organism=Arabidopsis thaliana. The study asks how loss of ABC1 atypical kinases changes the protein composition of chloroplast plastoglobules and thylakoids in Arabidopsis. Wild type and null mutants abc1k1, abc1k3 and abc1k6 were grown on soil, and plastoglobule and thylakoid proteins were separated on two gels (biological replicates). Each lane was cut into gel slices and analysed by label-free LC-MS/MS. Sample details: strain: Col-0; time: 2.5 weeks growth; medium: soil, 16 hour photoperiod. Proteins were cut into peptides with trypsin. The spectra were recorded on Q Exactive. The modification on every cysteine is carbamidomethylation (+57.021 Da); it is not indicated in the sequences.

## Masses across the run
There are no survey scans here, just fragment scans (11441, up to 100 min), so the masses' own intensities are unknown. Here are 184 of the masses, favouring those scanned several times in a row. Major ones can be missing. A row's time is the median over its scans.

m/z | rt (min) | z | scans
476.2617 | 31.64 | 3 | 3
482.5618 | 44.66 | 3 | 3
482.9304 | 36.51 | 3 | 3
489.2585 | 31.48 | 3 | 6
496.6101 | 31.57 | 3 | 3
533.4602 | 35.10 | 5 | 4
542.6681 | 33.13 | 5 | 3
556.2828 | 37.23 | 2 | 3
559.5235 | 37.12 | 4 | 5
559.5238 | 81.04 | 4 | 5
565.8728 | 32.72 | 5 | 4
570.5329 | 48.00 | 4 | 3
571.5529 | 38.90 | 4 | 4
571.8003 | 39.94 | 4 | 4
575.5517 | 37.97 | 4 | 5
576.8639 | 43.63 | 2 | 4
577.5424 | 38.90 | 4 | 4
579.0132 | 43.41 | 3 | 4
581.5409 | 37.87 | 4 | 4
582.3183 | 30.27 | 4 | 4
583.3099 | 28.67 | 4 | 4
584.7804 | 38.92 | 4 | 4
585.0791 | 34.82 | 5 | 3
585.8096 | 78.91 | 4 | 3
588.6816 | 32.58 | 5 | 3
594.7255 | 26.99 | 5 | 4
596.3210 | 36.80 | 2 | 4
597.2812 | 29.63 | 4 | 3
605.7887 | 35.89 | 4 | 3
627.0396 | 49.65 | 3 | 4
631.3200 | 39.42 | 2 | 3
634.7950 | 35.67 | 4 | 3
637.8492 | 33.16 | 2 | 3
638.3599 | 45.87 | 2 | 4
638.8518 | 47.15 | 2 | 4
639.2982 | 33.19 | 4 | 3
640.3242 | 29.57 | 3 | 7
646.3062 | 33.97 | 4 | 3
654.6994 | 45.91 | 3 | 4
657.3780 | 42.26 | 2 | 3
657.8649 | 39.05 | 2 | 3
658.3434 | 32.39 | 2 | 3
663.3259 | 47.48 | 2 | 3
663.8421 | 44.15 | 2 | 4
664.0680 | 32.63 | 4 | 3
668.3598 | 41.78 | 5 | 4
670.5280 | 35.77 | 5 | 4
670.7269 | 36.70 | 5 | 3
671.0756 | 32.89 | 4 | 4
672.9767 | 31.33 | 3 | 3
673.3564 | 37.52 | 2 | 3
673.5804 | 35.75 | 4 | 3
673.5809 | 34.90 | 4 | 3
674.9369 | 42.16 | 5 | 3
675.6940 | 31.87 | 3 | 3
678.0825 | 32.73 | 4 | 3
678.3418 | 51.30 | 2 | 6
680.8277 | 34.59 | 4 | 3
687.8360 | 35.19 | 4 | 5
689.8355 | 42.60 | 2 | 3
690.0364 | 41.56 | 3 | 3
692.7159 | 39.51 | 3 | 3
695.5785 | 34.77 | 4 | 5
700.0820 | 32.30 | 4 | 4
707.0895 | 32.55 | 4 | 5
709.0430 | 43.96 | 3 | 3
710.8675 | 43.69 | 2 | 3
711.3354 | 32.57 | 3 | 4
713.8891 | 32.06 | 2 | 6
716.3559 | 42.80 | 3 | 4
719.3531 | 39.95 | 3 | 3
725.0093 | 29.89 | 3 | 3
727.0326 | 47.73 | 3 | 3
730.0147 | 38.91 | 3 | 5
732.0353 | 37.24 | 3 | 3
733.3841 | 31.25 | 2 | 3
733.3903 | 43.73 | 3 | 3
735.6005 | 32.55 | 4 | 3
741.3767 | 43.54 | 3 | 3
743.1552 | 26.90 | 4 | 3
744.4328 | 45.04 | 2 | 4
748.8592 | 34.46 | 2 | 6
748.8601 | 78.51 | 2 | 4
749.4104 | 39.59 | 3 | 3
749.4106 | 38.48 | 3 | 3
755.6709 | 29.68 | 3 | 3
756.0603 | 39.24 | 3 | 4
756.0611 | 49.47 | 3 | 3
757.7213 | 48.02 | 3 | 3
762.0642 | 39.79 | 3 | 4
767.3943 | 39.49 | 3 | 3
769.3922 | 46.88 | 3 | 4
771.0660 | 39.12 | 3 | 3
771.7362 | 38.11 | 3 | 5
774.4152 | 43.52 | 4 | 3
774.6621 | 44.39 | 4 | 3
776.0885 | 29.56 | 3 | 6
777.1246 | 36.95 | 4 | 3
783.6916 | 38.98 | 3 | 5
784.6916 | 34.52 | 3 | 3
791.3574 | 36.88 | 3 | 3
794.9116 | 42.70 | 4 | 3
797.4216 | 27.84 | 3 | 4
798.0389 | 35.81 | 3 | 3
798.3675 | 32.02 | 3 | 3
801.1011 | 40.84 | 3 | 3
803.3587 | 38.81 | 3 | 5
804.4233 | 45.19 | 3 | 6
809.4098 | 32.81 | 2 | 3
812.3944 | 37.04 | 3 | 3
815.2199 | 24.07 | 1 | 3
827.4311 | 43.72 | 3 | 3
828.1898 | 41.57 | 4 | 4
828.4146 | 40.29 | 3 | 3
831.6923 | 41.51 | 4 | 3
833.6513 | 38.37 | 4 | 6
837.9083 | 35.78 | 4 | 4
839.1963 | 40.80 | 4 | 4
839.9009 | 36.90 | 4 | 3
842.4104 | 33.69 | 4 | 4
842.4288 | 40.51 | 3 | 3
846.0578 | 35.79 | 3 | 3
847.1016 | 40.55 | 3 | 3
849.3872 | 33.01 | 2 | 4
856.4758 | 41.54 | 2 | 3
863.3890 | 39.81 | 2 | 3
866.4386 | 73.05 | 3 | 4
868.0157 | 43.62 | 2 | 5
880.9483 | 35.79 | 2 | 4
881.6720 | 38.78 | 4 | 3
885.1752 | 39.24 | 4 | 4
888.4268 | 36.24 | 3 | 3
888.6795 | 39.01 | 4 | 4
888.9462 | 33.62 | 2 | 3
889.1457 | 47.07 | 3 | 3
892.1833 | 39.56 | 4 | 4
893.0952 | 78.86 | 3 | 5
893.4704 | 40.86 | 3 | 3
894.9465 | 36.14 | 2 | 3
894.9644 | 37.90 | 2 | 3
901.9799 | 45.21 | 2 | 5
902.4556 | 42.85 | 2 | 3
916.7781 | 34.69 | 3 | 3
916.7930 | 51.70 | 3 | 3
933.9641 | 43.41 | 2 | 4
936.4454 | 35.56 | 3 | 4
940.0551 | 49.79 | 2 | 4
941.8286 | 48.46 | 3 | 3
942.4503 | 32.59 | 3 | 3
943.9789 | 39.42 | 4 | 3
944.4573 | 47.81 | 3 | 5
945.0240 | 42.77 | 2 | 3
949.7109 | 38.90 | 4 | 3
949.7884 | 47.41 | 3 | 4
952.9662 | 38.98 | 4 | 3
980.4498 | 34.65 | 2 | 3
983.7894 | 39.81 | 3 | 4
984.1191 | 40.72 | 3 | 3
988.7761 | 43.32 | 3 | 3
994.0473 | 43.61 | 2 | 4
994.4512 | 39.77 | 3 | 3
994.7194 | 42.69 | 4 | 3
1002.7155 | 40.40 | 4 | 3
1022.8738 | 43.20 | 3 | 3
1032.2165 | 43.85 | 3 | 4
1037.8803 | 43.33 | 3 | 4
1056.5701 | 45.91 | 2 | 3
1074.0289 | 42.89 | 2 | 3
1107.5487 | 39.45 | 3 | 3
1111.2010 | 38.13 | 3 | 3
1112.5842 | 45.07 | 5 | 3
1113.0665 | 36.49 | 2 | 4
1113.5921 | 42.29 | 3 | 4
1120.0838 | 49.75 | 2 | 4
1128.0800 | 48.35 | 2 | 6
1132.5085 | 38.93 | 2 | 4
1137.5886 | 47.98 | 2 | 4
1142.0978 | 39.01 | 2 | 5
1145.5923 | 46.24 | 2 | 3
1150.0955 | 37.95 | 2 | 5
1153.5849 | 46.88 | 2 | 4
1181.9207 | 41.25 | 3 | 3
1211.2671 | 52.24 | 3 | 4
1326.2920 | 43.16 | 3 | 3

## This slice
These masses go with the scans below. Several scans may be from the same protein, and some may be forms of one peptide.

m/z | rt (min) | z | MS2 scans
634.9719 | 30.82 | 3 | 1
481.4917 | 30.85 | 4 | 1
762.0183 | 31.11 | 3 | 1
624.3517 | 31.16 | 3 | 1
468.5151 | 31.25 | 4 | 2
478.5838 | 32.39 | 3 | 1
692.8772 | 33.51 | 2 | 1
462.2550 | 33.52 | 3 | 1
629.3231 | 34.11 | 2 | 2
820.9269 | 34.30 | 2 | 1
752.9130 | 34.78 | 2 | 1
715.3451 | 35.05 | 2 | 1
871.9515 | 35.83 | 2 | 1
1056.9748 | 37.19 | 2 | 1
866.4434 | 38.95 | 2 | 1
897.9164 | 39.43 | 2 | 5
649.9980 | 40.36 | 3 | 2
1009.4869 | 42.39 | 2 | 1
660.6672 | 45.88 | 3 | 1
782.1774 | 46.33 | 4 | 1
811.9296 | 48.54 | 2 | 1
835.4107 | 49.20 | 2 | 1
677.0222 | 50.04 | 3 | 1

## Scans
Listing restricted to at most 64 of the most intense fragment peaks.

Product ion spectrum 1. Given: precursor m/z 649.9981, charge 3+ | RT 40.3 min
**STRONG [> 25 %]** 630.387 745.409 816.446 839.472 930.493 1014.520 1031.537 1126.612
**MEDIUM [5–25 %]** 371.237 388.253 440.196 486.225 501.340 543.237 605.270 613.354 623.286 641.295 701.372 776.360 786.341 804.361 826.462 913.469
Best hit: FGVSSYYLTNADELQIK
Probability: 99%
Assignments: 388.253 = y3 | 501.340 = y4 | 613.354 = y5-NH3 | 623.286 = b6-H2O | 630.387 = y5 | 641.295 = b6 | 745.409 = y6 | 776.360 = a7 | 786.341 = b7-H2O | 804.361 = b7 | 816.446 = y7 | 913.469 = y8-NH3 | 930.493 = y8 | 1014.520 = y9-NH3 | 1031.537 = y9 | 1126.612 = y10-H2O

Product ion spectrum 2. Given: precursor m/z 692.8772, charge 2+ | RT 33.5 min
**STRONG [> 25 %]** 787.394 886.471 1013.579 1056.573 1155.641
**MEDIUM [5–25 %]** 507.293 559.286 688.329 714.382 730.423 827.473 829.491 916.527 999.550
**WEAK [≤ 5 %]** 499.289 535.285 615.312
Best hit: TQVGLVVESAEPR
Probability: 99%
Assignments: 499.289 = b5 | 559.286 = y5 | 688.329 = y6 | 787.394 = y7 | 886.471 = y8 | 999.550 = y9 | 1056.573 = y10 | 1155.641 = y11

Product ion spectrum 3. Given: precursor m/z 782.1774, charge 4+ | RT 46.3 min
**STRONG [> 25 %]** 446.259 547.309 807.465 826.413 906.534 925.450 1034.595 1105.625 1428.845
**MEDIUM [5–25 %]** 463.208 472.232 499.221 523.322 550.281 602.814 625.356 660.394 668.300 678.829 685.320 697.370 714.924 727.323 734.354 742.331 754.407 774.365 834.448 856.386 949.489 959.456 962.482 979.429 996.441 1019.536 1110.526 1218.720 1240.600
Best hit: LVPTDNSGLGNSALQTEPIIAQVFLTPTTK
Probability: 90%
Assignments: 446.259 = y4 | 523.322 = internal-PIIAQ | 547.309 = y5 | 660.394 = y6 | 714.924 = y13^2 | 807.465 = y7 | 906.534 = y8 | 1034.595 = y9 | 1105.625 = y10 | 1218.720 = y11 | 1428.845 = y13

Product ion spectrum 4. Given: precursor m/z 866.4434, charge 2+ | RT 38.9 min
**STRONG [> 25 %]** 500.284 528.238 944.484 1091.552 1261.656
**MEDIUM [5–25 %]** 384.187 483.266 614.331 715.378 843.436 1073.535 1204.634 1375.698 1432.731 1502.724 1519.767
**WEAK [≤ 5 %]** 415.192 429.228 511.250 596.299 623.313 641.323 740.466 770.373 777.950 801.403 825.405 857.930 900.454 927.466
Best hit: NDGAIVAFNPETEKAR
Probability: 60%
Assignments: 623.313 = b7-H2O | 641.323 = b7 | 715.378 = y6-H2O | 770.373 = b8-H2O | 857.930 = precursor-NH3^2 | 927.466 = y8-NH3 | 944.484 = y8 | 1073.535 = y9-H2O | 1091.552 = y9 | 1261.656 = y11

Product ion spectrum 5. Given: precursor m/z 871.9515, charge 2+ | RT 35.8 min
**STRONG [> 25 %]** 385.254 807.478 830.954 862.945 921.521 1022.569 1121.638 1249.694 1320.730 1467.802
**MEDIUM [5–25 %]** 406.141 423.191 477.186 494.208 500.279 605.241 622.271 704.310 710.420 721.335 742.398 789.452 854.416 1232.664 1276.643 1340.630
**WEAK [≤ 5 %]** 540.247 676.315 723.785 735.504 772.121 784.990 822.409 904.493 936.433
Best hit: QM(+15.99)FAQVTNPPIDPIR
Probability: 99%
Assignments: 385.254 = y3 | 406.141 = b3-NH3 | 477.186 = b4-NH3 | 494.208 = b4 | 500.279 = y4 | 605.241 = b5-NH3 | 622.271 = b5 | 704.310 = b6-NH3 | 710.420 = y6 | 721.335 = b6 | 789.452 = y7-H2O | 807.478 = y7 | 862.945 = precursor-H2O^2 | 904.493 = y8-NH3 | 921.521 = y8 | 936.433 = b8 | 1022.569 = y9 | 1121.638 = y10 | 1232.664 = y11-NH3 | 1249.694 = y11 | 1320.730 = y12 | 1340.630 = b12-H2O | 1467.802 = y13

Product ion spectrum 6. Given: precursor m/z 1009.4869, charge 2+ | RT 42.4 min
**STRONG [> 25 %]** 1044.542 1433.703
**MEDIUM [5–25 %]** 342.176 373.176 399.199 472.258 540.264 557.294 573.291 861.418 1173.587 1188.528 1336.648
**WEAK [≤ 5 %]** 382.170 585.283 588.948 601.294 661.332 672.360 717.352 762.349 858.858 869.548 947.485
Best hit: NNLGWPYEPFQVPDDVK
Probability: 99%
Assignments: 342.176 = b3 | 382.170 = b4-NH3 | 399.199 = b4 | 472.258 = internal-PFQV | 573.291 = y5 | 585.283 = b5 | 672.360 = y6 | 717.352 = y12^2 | 762.349 = internal-PYEPFQ | 947.485 = y8 | 1044.542 = y9 | 1173.587 = y10 | 1336.648 = y11 | 1433.703 = y12

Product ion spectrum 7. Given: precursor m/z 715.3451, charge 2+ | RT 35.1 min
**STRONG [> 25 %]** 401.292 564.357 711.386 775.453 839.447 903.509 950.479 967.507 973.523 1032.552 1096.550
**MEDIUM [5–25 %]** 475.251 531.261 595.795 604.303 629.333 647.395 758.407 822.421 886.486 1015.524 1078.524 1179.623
Best hit: ADFEQQM(+15.99)YILR
Probability: 99%
Assignments: 401.292 = y3 | 564.357 = y4 | 711.386 = y5 | 775.453 = y6-CH4SO | 822.421 = y6-NH3 | 839.447 = y6 | 903.509 = y7-CH4SO | 950.479 = y7-NH3 | 967.507 = y7 | 1032.552 = y8-CH4SO | 1078.524 = y8-H2O | 1096.550 = y8 | 1179.623 = y9-CH4SO

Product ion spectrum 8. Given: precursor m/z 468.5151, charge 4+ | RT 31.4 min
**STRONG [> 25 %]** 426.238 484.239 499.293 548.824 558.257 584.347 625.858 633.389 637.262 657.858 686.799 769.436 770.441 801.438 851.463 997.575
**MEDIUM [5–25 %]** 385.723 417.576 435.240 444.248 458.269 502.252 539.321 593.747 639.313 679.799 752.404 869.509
Best hit: VAVSSLM(+15.99)AVGAVHHHLVK
Probability: 99%
Assignments: 385.723 = y6^2 | 426.238 = b5-H2O | 444.248 = b5 | 499.293 = y9^2 | 539.321 = b6-H2O | 548.824 = y10^2 | 584.347 = y11^2 | 625.858 = y12-CH4SO^2 | 633.389 = y5 | 657.858 = y12^2 | 769.436 = y15-CH4SO^2 | 770.441 = y6 | 801.438 = y15^2 | 869.509 = y7 | 997.575 = y9

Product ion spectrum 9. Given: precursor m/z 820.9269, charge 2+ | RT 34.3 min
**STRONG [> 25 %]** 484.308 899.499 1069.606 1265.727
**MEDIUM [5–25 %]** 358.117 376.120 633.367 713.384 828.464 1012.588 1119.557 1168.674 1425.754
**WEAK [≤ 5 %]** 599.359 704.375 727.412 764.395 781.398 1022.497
Best hit: NTCPVGIATQDPVLR
Probability: 99%
Assignments: 358.117 = b3-H2O | 599.359 = y5 | 633.367 = y12^2 | 704.375 = y13-H2O^2 | 713.384 = y13^2 | 727.412 = y6 | 828.464 = y7 | 899.499 = y8 | 1012.588 = y9 | 1069.606 = y10 | 1168.674 = y11 | 1265.727 = y12 | 1425.754 = y13

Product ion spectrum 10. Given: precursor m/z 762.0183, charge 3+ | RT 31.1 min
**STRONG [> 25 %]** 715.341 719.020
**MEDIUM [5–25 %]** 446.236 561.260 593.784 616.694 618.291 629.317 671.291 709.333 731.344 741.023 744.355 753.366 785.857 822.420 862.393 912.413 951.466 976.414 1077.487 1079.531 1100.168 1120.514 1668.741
Best hit: YREM(+15.99)LLEQQTNM(+15.99)PGDAAER
Probability: 99%
Assignments: 446.236 = y4 | 561.260 = y5 | 618.291 = y6 | 709.333 = b5 | 715.341 = y7 | 822.420 = b6 | 862.393 = b14^2 | 912.413 = y9-CH4SO | 951.466 = b7 | 976.414 = y9 | 1079.531 = b8

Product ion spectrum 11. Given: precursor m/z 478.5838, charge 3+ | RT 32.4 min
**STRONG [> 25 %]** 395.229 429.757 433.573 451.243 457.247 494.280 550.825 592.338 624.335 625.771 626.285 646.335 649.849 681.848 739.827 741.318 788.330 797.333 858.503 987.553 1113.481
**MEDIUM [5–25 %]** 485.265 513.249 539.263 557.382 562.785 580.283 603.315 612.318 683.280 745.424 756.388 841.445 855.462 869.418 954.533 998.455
Best hit: ADM(+15.99)LELDREVVK
Probability: 99%
Assignments: 429.757 = y7^2 | 457.247 = precursor-CH4SO^3 | 485.265 = y8-H2O^2 | 494.280 = y8^2 | 550.825 = y9^2 | 592.338 = y10-CH4SO^2 | 624.335 = y10^2 | 681.848 = y11^2 | 745.424 = y6 | 858.503 = y7 | 987.553 = y8

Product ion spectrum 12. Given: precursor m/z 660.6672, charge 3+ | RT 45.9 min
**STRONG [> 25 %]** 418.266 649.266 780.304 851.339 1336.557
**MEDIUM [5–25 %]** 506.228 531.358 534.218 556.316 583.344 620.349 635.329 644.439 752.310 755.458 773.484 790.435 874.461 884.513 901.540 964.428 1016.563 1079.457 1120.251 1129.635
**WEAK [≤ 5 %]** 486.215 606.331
Best hit: (-17.03)-QDHGLDMALDQELIALSK
Probability: 99%
Assignments: 418.266 = y4 | 531.358 = y5 | 556.316 = y10-H2O^2 | 644.439 = y6 | 649.266 = b6 | 752.310 = a7 | 773.484 = y7 | 780.304 = b7 | 851.339 = b8 | 884.513 = y8-NH3 | 901.540 = y8 | 964.428 = b9 | 1016.563 = y9 | 1079.457 = b10 | 1336.557 = b12

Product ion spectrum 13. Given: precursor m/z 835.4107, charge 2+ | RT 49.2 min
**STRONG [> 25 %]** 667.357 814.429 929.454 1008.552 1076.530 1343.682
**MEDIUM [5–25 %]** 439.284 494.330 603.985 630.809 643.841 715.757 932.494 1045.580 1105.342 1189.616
Best hit: YYGPLFDFPFFTR
Probability: 99%
Assignments: 643.841 = y10^2 | 667.357 = y5 | 814.429 = y6 | 929.454 = y7 | 1076.530 = y8 | 1189.616 = y9 | 1343.682 = y11

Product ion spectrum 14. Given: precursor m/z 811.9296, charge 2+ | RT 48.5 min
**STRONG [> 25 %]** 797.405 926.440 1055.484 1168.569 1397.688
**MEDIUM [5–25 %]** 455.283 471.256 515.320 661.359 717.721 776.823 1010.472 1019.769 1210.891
Best hit: LLDILEEYLQW(+31.99)R
Probability: 35%
Assignments: 455.283 = b4 | 797.405 = y5 | 926.440 = y6 | 1055.484 = y7 | 1168.569 = y8

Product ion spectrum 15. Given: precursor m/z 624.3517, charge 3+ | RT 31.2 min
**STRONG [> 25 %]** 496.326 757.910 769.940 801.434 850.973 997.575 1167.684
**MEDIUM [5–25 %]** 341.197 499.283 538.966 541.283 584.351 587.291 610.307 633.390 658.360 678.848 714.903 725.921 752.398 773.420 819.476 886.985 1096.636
The same neutral mass as scan 8, in a different charge state and at about the same time. Shared peaks include scan 8's y5, y9, y9^2, y11^2 and y15^2.
Best hit: VAVSSLM(+15.99)AVGAVHHHLVK
Probability: 90%
Assignments: 496.326 = y4 | 499.283 = y9^2 | 584.351 = y11^2 | 633.390 = y5 | 725.921 = y14-CH4SO^2 | 757.910 = y14^2 | 801.434 = y15^2 | 850.973 = y16^2 | 997.575 = y9 | 1096.636 = y10 | 1167.684 = y11

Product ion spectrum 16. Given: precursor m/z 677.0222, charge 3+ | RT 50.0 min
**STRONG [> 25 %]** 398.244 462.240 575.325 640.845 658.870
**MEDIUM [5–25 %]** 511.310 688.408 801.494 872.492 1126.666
Best hit: AFGYTVEALEM(+15.99)LLLPM(+15.99)AK
Probability: 60%
Assignments: 462.240 = y4 | 575.325 = y5 | 688.408 = y6 | 801.494 = y7

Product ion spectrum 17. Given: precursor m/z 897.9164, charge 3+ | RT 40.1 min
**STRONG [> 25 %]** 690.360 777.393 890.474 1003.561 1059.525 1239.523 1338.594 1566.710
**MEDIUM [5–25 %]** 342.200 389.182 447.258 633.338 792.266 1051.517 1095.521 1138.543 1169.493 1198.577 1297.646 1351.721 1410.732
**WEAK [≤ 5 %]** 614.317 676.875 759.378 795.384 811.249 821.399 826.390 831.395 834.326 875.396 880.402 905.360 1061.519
Best hit: none found

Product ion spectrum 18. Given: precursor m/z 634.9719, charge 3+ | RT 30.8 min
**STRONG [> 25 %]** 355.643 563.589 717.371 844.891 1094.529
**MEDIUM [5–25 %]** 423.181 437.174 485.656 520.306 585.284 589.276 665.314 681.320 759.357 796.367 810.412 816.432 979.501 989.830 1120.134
Best hit: ITPGTDSHDYVNSNLNR
Probability: 90%
Assignments: 585.284 = b6 | 717.371 = y6 | 796.367 = y14^2 | 816.432 = y7 | 844.891 = y15^2 | 979.501 = y8 | 1094.529 = y9

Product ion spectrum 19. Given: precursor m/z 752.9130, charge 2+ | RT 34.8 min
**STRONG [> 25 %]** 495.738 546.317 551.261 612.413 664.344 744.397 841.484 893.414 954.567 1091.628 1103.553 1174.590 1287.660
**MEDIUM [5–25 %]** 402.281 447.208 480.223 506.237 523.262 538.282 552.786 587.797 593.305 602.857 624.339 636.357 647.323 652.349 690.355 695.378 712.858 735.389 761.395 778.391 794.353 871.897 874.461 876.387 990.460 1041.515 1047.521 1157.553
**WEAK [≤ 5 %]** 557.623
Best hit: NGEIHLNDPLAIAK
Probability: 99%
Assignments: 447.208 = b8^2 | 480.223 = internal-HLND | 495.738 = b9^2 | 523.262 = a5 | 546.317 = y10^2 | 551.261 = b5 | 587.797 = b11^2 | 602.857 = y11^2 | 612.413 = y6 | 647.323 = b6-NH3 | 664.344 = b6 | 744.397 = precursor-NH3^2 | 778.391 = b7 | 841.484 = y8 | 876.387 = b8-NH3 | 893.414 = b8 | 954.567 = y9 | 990.460 = b9 | 1091.628 = y10 | 1103.553 = b10 | 1157.553 = b11-NH3 | 1174.590 = b11 | 1287.660 = b12

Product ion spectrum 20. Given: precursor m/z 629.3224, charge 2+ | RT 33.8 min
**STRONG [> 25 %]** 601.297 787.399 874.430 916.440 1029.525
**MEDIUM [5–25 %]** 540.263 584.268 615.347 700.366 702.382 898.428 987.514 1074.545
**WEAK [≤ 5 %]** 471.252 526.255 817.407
Best hit: DIIESVPEAER
Probability: 99%
Assignments: 471.252 = b4 | 540.263 = b5-H2O | 584.268 = y5-NH3 | 601.297 = y5 | 700.366 = y6 | 787.399 = y7 | 898.428 = y8-H2O | 916.440 = y8 | 1029.525 = y9

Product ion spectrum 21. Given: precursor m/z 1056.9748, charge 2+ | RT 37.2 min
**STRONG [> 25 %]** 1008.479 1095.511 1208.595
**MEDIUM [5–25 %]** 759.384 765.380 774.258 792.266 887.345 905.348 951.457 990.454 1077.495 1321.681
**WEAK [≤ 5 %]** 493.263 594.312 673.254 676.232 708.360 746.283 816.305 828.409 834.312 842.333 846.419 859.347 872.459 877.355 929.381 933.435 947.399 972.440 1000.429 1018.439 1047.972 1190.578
Best hit: not identified

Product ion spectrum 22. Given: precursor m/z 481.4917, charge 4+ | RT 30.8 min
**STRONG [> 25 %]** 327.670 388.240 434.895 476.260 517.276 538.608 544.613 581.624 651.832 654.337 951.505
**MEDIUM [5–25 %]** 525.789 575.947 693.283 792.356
Best hit: YQETVHDVPSLHEVNR
Probability: 90%
Assignments: 327.670 = y5^2 | 388.240 = y3 | 434.895 = y11^3 | 476.260 = y8^2 | 517.276 = y4 | 525.789 = y9^2 | 544.613 = y14^3 | 651.832 = y11^2 | 654.337 = y5 | 951.505 = y8

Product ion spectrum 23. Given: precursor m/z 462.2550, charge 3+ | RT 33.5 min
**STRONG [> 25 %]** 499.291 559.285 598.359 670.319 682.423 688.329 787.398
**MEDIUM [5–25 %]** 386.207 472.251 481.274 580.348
Same neutral mass as scan 2, at another charge and at about the same time. Shared peaks include that scan's b5, y5, y6 and y7.
Best hit: TQVGLVVESAEPR
Probability: 98%
Assignments: 386.207 = b4 | 472.251 = y4 | 481.274 = b5-H2O | 499.291 = b5 | 559.285 = y5 | 580.348 = b6-H2O | 598.359 = b6 | 670.319 = y6-H2O | 688.329 = y6 | 787.398 = y7

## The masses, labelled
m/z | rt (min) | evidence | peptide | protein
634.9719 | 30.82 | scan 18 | ITPGTDSHDYVNSNLNR | At1g43190
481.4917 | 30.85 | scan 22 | YQETVHDVPSLHEVNR | BRM
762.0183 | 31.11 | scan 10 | YREM(+15.99)LLEQQTNM(+15.99)PGDAAER | BRM
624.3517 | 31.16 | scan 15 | VAVSSLM(+15.99)AVGAVHHHLVK | GLT1
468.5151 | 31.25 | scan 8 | VAVSSLM(+15.99)AVGAVHHHLVK | GLT1
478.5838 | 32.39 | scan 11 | ADM(+15.99)LELDREVVK | GLT1
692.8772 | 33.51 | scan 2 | TQVGLVVESAEPR | GLT1
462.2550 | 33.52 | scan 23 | TQVGLVVESAEPR | GLT1
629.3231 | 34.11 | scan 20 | DIIESVPEAER | GLT1
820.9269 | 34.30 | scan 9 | NTCPVGIATQDPVLR | GLT1
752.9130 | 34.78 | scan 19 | NGEIHLNDPLAIAK | GLT1
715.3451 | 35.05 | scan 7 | ADFEQQM(+15.99)YILR | GLT1
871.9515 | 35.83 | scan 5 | QM(+15.99)FAQVTNPPIDPIR | GLT1
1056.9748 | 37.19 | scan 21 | unassigned | -
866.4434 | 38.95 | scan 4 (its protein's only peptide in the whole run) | NDGAIVAFNPETEKAR (uncertain) | SWI-SNF-related chromatin binding protein (Q9C694), if the peptide is right (rests on one peptide)
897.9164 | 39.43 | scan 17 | unassigned | -
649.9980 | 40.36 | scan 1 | FGVSSYYLTNADELQIK | GLT1
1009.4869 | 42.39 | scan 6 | NNLGWPYEPFQVPDDVK | TKL-1
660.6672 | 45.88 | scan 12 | (-17.03)-QDHGLDMALDQELIALSK | GLT1
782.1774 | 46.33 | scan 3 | LVPTDNSGLGNSALQTEPIIAQVFLTPTTK | GLT1
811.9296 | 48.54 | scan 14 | LLDILEEYLQW(+31.99)R (only a guess) | BRM, if the peptide is right
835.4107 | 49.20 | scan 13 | YYGPLFDFPFFTR | BRM
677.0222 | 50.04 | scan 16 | AFGYTVEALEM(+15.99)LLLPM(+15.99)AK (uncertain) | GLT1, if the peptide is right

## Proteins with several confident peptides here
- Scans 1, 2, 3, 5, 7, 8, 9, 11, 12, 15, 19, 20 and 23: 11 peptides of Glutamate synthase 1 [NADH], chloroplastic (GLT1, Q9LV03). These scans cover residues 225-254, 257-267, 554-564, 644-658, 761-778, 783-795, 943-956, 1077-1093, 1273-1287, 1327-1338 and 1370-1387 of its 2208 residues. Scan 16 may belong here too.
- Scans 10, 13 and 22: 3 peptides of ATP-dependent helicase BRM (BRM, Q6EVK6). These scans cover residues 651-663, 856-874 and 1518-1533 of its 2193 residues. Scan 14 may belong here too.